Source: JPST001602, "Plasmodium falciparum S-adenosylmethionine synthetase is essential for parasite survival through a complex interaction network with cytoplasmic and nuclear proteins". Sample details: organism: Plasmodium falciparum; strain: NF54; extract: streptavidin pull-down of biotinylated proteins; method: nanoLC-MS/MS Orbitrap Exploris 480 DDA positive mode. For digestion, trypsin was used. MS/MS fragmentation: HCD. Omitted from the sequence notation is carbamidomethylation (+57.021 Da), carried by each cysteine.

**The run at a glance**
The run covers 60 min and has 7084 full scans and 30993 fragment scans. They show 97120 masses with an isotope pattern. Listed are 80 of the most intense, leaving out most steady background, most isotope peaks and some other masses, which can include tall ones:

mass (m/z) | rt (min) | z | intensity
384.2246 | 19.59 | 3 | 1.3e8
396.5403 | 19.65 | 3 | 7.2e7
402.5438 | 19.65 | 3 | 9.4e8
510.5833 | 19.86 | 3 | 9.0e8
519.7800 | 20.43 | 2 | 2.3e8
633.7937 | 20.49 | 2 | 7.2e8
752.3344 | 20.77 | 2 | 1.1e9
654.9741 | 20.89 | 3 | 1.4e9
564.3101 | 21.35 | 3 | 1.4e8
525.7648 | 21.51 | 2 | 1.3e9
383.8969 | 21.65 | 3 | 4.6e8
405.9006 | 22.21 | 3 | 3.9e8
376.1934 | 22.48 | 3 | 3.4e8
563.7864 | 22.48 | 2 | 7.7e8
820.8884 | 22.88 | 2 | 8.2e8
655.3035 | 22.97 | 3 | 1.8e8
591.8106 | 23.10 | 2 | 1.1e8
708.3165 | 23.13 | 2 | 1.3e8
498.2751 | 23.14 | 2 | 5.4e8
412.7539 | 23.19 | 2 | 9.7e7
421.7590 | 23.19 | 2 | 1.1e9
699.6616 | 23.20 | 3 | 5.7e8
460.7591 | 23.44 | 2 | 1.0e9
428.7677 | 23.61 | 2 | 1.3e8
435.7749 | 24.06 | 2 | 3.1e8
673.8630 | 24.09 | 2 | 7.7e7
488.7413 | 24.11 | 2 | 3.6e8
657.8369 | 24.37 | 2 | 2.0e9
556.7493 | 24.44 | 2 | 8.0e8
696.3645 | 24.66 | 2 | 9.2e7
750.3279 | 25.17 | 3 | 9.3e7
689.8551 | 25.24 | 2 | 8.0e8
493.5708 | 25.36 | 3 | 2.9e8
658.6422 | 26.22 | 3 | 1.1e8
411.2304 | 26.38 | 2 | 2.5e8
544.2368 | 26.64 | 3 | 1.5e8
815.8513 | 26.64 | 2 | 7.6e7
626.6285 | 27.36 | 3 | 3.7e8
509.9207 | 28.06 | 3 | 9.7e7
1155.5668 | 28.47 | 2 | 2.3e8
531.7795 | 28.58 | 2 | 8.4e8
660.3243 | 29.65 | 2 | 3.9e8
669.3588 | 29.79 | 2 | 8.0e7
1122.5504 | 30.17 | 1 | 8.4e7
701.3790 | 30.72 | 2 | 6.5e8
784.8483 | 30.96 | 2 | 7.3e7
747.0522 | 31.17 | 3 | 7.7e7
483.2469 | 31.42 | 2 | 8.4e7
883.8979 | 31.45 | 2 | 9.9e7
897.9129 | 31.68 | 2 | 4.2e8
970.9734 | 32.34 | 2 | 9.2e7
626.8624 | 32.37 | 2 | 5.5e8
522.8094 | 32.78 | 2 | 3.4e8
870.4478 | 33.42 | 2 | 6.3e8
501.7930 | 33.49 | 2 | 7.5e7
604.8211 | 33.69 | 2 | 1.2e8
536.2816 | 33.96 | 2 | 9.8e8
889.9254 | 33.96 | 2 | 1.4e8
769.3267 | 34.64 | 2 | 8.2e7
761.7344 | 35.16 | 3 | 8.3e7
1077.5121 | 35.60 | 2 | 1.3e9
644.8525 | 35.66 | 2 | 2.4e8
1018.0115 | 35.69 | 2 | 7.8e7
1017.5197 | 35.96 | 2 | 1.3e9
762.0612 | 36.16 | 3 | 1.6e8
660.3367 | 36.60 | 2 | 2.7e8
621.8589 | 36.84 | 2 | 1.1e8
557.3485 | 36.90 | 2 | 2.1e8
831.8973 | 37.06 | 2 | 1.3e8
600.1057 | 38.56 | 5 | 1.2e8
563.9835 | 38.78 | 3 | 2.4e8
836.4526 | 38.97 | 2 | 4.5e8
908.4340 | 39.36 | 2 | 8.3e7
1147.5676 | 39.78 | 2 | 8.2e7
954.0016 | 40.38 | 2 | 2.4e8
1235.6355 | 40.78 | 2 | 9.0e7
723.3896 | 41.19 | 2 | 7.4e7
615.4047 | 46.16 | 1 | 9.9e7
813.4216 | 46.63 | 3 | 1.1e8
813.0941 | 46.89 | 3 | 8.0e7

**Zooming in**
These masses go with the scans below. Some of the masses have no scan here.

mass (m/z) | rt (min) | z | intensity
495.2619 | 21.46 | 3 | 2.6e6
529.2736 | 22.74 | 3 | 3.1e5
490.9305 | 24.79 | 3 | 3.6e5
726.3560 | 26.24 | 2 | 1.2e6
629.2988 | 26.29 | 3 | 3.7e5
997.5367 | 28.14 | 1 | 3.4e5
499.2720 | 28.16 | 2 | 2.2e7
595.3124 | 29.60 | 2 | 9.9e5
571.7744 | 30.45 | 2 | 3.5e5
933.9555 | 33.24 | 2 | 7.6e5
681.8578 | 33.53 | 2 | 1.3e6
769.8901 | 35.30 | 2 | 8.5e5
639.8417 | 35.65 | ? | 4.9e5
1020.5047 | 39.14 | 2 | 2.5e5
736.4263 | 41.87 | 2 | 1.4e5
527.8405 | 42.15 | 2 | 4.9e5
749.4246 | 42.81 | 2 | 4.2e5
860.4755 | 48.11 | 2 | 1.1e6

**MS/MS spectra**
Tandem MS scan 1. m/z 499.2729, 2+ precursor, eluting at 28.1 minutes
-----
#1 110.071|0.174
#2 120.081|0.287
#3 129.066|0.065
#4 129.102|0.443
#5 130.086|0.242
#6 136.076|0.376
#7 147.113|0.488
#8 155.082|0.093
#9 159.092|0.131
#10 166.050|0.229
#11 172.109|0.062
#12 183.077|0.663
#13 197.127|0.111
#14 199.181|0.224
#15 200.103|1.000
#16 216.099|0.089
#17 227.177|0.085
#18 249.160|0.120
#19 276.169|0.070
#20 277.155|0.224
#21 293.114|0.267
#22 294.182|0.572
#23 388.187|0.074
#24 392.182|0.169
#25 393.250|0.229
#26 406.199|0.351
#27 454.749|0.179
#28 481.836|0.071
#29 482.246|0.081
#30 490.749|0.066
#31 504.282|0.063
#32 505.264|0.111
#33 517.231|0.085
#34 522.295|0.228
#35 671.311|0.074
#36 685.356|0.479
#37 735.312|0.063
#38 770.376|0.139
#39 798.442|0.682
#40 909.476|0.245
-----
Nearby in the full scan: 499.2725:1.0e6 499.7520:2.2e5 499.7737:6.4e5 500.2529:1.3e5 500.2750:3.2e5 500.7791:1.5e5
Top candidate: AQIYEVFK (99%)
Labelled peaks:
120.08 → imm(F)
129.10 → y1-H2O
130.09 → y1-NH3
136.08 → imm(Y)
147.11 → y1
172.11 → a2
183.08 → b2-NH3
200.10 → b2
276.17 → y2-H2O
277.16 → y2-NH3
293.11 → int(YE)
294.18 → y2
388.19 → int(IYE-H2O)
392.18 → int(YEV)
393.25 → y3
406.20 → int(IYE)
454.75 → y7-H2O++
504.28 → y4-H2O
505.26 → y4-NH3
522.30 → y4
685.36 → y5
798.44 → y6
909.48 → y7-NH3

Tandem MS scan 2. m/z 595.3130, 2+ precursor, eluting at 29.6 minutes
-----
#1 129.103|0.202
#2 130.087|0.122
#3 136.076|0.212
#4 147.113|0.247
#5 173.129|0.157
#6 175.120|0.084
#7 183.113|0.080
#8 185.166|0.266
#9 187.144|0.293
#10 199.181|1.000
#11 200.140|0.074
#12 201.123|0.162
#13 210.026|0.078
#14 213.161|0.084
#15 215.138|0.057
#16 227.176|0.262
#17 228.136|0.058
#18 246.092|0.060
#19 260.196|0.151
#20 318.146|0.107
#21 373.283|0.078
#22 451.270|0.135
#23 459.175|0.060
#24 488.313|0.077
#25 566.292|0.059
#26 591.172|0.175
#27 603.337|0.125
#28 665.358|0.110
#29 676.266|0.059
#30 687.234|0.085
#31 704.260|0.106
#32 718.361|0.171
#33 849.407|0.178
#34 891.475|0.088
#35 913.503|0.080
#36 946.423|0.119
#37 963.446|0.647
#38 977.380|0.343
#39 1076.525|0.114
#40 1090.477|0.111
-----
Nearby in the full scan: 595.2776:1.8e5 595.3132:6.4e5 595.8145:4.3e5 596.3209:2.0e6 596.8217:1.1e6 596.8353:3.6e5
Top candidate: IINMDDDIIK (99%)
Labelled peaks:
129.10 → y1-H2O
130.09 → y1-NH3
147.11 → y1
199.18 → a2
200.14 → int(IN-CO)
227.18 → b2
228.14 → int(IN)
246.09 → int(NM)
260.20 → y2
373.28 → y3
459.18 → int(DDDI)
488.31 → y4
603.34 → y5
718.36 → y6
849.41 → y7
946.42 → y8-NH3
963.45 → y8
1076.53 → y9

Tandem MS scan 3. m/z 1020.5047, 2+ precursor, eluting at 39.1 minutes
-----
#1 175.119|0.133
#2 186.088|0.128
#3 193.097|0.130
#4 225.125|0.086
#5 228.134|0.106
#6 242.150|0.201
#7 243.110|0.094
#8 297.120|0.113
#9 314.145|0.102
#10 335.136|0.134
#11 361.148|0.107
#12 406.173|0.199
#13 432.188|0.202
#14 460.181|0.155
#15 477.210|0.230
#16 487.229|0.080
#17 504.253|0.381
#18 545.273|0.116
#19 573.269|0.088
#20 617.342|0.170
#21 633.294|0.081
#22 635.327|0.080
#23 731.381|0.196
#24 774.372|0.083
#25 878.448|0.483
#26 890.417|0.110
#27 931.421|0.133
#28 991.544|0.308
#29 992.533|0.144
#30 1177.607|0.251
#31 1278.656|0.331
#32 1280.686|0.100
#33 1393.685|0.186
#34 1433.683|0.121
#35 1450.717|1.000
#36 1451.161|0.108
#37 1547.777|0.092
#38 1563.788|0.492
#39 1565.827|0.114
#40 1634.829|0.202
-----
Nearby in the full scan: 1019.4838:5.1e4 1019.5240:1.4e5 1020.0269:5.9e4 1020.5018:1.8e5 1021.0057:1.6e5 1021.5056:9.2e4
Top candidate: GYNAALGDTWIFNINTNR (99%)
Labelled peaks:
175.12 → y1
186.09 → int(NA)
193.10 → a2
228.13 → int(NI)
242.15 → int(ALG)
335.14 → b3
406.17 → b4
460.18 → b5-NH3
477.21 → b5
487.23 → y4-NH3
504.25 → y4
573.27 → b6-NH3
617.34 → y5
731.38 → y6
878.45 → y7
991.54 → y8
1177.61 → y9
1278.66 → y10
1393.69 → y11
1433.68 → y12-NH3
1450.72 → y12
1563.79 → y13
1634.83 → y14

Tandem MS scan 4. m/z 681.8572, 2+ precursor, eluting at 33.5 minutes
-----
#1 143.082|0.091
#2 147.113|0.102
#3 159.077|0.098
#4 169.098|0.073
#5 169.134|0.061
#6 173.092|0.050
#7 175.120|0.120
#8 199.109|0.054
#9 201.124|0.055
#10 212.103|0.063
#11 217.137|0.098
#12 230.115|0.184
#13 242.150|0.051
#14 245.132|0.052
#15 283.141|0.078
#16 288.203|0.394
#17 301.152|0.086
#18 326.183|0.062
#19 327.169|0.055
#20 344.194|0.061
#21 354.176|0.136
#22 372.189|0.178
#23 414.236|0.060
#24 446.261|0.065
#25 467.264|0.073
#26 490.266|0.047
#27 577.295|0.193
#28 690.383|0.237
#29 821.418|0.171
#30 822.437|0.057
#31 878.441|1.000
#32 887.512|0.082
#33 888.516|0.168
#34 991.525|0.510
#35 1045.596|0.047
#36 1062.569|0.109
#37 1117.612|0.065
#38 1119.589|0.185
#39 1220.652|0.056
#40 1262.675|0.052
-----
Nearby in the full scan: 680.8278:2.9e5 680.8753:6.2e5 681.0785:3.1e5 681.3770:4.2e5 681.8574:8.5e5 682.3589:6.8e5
Top candidate: AATGALGMLSSDLR (99%)
Labelled peaks:
143.08 → b2
159.08 → int(TG)
173.09 → int(AT)
175.12 → y1
201.12 → int(LS)
212.10 → int(ATG-H2O)
217.14 → int(ML-CO)
230.12 → int(ATG)
242.15 → int(GAL)
245.13 → int(ML)
283.14 → b4-H2O
288.20 → y2
301.15 → b4
344.19 → a5
354.18 → b5-H2O
372.19 → b5
467.26 → b6-H2O
490.27 → y4
577.30 → y5
690.38 → y6
821.42 → y7
878.44 → y8
991.53 → y9
1062.57 → y10
1119.59 → y11
1220.65 → y12

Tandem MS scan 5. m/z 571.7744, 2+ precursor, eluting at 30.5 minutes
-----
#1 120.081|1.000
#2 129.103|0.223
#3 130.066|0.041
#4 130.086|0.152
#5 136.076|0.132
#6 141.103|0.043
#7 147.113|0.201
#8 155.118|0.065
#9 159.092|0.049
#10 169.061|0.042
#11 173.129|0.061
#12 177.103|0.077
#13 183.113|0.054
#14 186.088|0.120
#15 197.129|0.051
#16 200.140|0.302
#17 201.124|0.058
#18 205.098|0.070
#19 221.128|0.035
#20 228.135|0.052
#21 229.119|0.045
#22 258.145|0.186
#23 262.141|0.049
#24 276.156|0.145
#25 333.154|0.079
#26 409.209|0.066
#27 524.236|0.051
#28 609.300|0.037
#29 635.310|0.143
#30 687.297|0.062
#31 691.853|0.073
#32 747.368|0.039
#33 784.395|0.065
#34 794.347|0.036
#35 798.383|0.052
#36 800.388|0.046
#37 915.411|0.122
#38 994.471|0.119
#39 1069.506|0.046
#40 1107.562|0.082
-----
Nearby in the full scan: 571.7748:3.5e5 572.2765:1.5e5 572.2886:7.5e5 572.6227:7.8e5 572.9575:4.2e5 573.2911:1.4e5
Top candidate: NIDIYDFDK (99%)
Labelled peaks:
120.08 → imm(F)
129.10 → y1-H2O
130.09 → y1-NH3
136.08 → imm(Y)
147.11 → y1
200.14 → a2
201.12 → int(ID-CO)
228.14 → b2
229.12 → int(ID)
262.14 → y2
409.21 → y3
524.24 → y4
687.30 → y5
800.39 → y6
915.41 → y7

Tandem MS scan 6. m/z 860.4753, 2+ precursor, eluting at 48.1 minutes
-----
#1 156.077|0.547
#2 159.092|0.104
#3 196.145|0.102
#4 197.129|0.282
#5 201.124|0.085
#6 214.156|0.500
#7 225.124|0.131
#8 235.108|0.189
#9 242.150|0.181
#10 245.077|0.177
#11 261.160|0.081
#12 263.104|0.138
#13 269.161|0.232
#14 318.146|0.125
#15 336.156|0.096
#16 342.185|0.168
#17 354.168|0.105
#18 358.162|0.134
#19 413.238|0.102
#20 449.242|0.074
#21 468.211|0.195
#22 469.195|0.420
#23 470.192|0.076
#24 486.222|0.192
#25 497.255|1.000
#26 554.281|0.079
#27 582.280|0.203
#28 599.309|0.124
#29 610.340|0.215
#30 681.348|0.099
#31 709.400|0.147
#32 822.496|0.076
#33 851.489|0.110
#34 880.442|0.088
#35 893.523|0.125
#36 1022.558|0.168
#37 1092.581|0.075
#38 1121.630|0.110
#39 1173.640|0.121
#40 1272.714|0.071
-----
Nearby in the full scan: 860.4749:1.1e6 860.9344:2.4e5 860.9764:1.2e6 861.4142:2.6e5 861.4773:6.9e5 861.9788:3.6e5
Top candidate: QIEDLVEAIVLPMLH (99%)
Labelled peaks:
156.08 → y1
214.16 → a2
225.12 → b2-NH3
242.15 → b2
245.08 → int(ED)
269.16 → y2
342.19 → int(LPM)
354.17 → b3-NH3
358.16 → int(IED)
413.24 → int(LVEA)
468.21 → b4-H2O
469.20 → b4-NH3
486.22 → b4
497.26 → y4
582.28 → b5-NH3
599.31 → b5
610.34 → y5
681.35 → b6-NH3
709.40 → y6
822.50 → y7
880.44 → b8-H2O
893.52 → y8
1022.56 → y9
1092.58 → b10-H2O
1121.63 → y10

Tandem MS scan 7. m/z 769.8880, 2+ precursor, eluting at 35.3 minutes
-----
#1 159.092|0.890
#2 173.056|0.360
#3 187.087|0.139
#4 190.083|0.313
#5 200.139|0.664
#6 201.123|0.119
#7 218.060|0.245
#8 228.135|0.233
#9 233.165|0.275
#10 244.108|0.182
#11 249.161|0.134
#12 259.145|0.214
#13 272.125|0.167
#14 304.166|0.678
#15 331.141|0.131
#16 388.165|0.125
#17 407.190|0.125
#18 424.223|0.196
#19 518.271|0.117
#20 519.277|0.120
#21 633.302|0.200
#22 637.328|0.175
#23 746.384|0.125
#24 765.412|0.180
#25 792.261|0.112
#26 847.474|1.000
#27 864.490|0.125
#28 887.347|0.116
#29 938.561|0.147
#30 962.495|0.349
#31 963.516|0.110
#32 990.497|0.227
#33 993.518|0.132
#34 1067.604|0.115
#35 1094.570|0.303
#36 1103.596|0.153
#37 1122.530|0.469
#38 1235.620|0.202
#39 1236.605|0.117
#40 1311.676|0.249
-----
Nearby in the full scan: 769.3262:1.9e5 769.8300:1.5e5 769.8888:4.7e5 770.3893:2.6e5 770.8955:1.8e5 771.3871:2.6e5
Top candidate: GDVYIMILDTQNR at M+1 (90%)
Labelled peaks:
173.06 → b2
272.13 → b3
518.27 → y4
519.28 → y4 iso1
633.30 → y5
746.38 → y6
1103.60 → y9
Apparently also in the isolation window: GVFLCDPLNVNYK, 2+, precursor 769.89. Ions: b3 304.17, y3 424.22, y7 847.47, y8 962.50, y9 1122.53, y10 1235.62

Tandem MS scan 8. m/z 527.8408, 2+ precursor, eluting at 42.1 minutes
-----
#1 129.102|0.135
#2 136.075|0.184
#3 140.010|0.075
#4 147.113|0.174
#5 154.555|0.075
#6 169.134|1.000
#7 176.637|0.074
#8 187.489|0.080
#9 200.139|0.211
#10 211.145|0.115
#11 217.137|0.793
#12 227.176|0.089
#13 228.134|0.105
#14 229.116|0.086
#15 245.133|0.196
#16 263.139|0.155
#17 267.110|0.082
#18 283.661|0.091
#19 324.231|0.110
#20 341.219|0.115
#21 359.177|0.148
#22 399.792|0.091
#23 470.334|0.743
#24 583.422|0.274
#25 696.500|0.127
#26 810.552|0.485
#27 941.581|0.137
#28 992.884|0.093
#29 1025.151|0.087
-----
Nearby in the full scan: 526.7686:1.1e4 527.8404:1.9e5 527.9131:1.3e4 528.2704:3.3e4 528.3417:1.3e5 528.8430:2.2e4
Top candidate: LMNILPLLK (99%)
Labelled peaks:
129.10 → y1-H2O
147.11 → y1
200.14 → int(NI-CO)
211.15 → int(LP)
217.14 → a2
227.18 → int(IL)
228.13 → int(NI)
245.13 → b2
324.23 → int(ILP)
341.22 → int(NIL)
359.18 → b3
470.33 → y4
583.42 → y5
696.50 → y6
810.55 → y7
941.58 → y8

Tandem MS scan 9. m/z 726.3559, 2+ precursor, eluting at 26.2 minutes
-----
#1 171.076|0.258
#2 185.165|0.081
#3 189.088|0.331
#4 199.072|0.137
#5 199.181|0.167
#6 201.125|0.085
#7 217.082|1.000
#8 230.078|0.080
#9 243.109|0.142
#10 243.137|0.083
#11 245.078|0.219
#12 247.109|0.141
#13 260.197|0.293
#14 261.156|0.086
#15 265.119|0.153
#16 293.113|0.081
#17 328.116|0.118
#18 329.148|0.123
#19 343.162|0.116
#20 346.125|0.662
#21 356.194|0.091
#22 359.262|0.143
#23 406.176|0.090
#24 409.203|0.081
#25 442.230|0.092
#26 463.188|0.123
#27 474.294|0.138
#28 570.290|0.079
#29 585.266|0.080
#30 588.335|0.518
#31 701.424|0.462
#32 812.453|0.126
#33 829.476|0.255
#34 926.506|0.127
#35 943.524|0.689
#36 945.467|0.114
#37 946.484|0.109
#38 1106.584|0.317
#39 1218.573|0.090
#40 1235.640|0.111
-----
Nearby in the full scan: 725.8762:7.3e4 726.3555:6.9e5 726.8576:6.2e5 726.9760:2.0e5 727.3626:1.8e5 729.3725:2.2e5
Top candidate: TDEYNQINDVIK (99%)
Labelled peaks:
189.09 → a2
199.07 → b2-H2O
217.08 → b2
230.08 → int(ND)
243.11 → int(NQ)
245.08 → int(DE)
260.20 → y2
265.12 → int(EY-CO)
293.11 → int(EY)
328.12 → b3-H2O
329.15 → int(NDV)
343.16 → int(IND)
346.13 → b3
356.19 → int(NQI)
359.26 → y3
442.23 → int(INDV)
474.29 → y4
588.34 → y5
701.42 → y6
812.45 → y7-NH3
829.48 → y7
926.51 → y8-NH3
943.52 → y8
1106.58 → y9
1235.64 → y10

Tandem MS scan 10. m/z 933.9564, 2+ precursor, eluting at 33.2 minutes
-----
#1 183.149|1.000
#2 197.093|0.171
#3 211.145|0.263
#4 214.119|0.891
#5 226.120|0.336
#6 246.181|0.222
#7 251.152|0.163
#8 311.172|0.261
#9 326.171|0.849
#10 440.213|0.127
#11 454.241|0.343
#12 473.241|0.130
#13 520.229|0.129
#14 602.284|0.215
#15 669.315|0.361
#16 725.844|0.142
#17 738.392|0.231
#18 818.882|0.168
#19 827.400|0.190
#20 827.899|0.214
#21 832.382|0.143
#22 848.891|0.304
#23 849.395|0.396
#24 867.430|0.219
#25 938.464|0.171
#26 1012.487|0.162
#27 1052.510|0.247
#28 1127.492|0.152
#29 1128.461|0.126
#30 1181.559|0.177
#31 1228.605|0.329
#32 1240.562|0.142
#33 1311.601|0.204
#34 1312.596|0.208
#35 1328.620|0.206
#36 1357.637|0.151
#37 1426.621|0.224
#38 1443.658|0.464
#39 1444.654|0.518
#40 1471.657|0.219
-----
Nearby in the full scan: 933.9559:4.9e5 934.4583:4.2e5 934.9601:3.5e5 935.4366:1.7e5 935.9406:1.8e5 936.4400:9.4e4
Top candidate: VNPIDFENAEGNLHLAN (99%)
Labelled peaks:
183.15 → int(PI-CO)
197.09 → b2-NH3
211.15 → int(PI)
214.12 → b2
251.15 → int(LH)
311.17 → b3
326.17 → int(PID)
440.21 → int(NPID)
454.24 → y4
473.24 → int(PIDF)
602.28 → int(PIDFE)
669.32 → b6-NH3
738.39 → y7
818.88 → y15-NH3++
827.40 → y15++
827.90 → y15++ iso1
867.43 → y8
938.46 → y9
1052.51 → y10
1181.56 → y11
1311.60 → y12-NH3
1312.60 → y12-NH3 iso1
1328.62 → y12
1426.62 → y13-NH3
1443.66 → y13
1444.65 → y13 iso1

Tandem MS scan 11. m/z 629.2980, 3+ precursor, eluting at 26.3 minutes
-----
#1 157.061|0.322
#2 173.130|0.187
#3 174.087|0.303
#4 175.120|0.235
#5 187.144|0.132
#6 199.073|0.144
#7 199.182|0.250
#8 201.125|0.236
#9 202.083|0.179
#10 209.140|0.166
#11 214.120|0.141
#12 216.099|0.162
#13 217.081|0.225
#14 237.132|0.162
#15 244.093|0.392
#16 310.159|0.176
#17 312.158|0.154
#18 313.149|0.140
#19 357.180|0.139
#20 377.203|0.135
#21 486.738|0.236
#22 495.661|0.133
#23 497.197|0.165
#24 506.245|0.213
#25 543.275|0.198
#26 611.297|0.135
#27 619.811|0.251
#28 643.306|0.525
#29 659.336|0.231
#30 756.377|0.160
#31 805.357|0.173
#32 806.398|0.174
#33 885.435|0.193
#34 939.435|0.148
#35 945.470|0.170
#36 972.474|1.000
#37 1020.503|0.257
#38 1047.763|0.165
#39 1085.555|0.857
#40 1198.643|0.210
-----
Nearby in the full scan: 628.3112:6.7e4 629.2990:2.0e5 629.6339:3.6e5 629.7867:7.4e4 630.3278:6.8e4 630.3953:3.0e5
Top candidate: NSNEDQILSEIHETEK (99%)
Labelled peaks:
173.13 → int(LS-CO)
174.09 → a2
199.07 → int(SE-H2O)
201.13 → int(LS)
202.08 → b2
216.10 → int(NE-CO)
217.08 → int(SE)
244.09 → int(NE)
313.15 → y5-H2O++
357.18 → int(DQI)
377.20 → y3
486.74 → y8++
506.25 → y4
543.28 → y9++
643.31 → y5
756.38 → y6
885.44 → y7
972.47 → y8
1085.56 → y9
1198.64 → y10

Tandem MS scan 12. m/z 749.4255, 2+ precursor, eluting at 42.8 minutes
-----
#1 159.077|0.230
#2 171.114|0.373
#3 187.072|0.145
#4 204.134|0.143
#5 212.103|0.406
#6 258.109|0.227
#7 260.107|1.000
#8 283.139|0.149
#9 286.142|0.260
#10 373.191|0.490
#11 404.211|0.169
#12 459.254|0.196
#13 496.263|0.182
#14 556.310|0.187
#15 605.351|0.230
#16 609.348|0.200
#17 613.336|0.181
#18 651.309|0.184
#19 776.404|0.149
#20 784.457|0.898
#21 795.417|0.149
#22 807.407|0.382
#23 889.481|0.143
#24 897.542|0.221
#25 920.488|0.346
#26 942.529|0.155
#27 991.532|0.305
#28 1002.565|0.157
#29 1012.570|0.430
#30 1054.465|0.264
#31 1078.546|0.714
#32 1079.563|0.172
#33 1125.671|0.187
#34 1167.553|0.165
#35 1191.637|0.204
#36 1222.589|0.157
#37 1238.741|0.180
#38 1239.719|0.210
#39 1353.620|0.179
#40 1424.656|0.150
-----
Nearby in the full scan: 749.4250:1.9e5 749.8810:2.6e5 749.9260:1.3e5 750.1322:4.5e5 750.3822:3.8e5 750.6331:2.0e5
Top candidate: MQLLDLPGIIEGAK (90%)
Labelled peaks:
258.11 → int(EGA)
260.11 → b2
373.19 → b3
404.21 → y4
784.46 → y8
897.54 → y9
1012.57 → y10
1238.74 → y12

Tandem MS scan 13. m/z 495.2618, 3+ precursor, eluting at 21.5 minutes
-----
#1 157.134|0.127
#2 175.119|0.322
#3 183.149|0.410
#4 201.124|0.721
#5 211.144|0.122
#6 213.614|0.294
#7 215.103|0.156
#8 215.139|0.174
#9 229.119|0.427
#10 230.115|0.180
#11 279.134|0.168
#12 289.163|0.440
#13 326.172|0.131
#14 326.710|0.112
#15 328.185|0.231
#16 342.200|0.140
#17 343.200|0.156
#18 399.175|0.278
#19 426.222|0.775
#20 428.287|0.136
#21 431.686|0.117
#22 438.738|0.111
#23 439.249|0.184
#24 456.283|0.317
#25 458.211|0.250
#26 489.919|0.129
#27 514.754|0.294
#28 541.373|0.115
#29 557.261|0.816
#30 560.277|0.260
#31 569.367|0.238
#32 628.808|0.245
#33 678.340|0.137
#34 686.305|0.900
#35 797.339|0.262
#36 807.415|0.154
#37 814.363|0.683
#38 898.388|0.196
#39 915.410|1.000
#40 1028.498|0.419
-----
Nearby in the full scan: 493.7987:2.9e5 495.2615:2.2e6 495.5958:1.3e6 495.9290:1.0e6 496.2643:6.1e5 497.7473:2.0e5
Top candidate: KVDILTQEMHNR (99%)
Labelled peaks:
175.12 → y1
201.12 → int(DI-CO)
211.14 → b2-NH3
213.61 → y3++
215.10 → int(VD)
215.14 → int(LT)
229.12 → int(DI)
230.12 → int(TQ)
279.13 → y4++
289.16 → y2
326.17 → b3-NH3
326.71 → b6-H2O++
328.19 → int(VDI)
343.20 → b3
399.18 → y6-NH3++
426.22 → y3
428.29 → a4
439.25 → b4-NH3
456.28 → b4
458.21 → y7++
514.75 → y8++
541.37 → a5
557.26 → y4
569.37 → b5
628.81 → y10++
678.34 → y11++
686.31 → y5
797.34 → y6-NH3
814.36 → y6
898.39 → y7-NH3
915.41 → y7
1028.50 → y8

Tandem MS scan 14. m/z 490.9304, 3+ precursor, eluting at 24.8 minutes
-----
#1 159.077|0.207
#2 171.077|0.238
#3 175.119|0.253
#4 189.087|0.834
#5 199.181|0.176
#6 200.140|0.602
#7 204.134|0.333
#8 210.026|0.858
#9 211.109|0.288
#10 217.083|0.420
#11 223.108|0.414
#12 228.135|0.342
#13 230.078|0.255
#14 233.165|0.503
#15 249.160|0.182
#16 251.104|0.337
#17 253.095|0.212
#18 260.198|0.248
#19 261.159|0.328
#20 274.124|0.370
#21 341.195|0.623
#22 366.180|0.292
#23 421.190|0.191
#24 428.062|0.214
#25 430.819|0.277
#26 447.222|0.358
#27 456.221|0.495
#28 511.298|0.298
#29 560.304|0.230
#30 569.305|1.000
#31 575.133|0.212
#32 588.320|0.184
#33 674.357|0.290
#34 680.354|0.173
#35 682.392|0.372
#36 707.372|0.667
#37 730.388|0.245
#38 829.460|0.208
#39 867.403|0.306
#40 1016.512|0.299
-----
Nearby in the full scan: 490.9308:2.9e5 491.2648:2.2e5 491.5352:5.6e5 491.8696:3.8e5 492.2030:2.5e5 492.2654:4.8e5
Top candidate: VQNINDLYHNIK (99%)
Labelled peaks:
200.14 → a2
211.11 → b2-NH3
228.14 → b2
260.20 → y2
511.30 → y4
569.31 → b5
674.36 → y5
1016.51 → y8

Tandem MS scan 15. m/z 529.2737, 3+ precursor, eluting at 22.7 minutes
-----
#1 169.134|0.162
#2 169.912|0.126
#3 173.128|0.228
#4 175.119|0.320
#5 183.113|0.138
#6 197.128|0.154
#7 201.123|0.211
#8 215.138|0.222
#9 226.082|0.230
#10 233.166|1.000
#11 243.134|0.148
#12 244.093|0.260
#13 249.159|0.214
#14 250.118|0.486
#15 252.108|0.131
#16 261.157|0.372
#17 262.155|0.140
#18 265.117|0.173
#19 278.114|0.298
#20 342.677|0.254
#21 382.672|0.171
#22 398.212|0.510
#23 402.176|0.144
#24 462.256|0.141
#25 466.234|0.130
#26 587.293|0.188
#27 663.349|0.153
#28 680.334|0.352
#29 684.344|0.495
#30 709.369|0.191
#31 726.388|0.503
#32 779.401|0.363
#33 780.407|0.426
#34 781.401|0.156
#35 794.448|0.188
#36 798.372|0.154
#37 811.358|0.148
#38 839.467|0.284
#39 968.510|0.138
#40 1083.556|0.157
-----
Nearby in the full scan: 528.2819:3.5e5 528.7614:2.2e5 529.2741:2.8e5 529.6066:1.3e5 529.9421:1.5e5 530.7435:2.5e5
Top candidate: FLENNEINTLHNK (90%)
Labelled peaks:
233.17 → a2
261.16 → b2
398.21 → y3
466.23 → int(NTLH)
726.39 → y6
839.47 → y7
968.51 → y8

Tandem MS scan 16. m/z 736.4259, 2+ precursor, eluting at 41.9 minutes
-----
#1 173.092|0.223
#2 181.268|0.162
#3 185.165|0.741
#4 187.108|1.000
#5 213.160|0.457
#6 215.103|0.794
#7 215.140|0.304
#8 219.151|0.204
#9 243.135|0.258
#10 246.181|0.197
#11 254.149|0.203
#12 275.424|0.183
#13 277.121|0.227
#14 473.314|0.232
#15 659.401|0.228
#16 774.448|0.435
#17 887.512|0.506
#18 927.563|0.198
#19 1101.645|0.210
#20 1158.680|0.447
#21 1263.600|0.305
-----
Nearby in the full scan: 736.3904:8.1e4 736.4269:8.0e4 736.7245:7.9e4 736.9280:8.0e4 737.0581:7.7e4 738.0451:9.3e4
Top candidate: DVVGTLIDSVNIVK (99%)
Labelled peaks:
185.17 → int(IV-CO)
187.11 → a2
213.16 → int(IV)
215.10 → b2
215.14 → int(TL)
246.18 → y2
473.31 → y4
659.40 → y6
774.45 → y7
887.51 → y8
1101.65 → y10
1158.68 → y11

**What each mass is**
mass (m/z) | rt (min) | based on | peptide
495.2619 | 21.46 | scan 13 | KVDILTQEMHNR
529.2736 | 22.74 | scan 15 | FLENNEINTLHNK
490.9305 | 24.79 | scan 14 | VQNINDLYHNIK
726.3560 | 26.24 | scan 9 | TDEYNQINDVIK
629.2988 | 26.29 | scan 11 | NSNEDQILSEIHETEK
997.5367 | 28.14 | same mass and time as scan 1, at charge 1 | AQIYEVFK
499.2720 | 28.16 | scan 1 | AQIYEVFK
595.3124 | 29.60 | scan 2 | IINMDDDIIK
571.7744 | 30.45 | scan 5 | NIDIYDFDK
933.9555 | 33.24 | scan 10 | VNPIDFENAEGNLHLAN
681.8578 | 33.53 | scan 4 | AATGALGMLSSDLR
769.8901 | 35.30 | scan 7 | GDVYIMILDTQNR at M+1
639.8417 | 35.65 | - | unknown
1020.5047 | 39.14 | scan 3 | GYNAALGDTWIFNINTNR
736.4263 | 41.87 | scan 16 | DVVGTLIDSVNIVK
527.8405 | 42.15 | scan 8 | LMNILPLLK
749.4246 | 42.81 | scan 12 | MQLLDLPGIIEGAK
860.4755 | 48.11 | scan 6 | QIEDLVEAIVLPMLH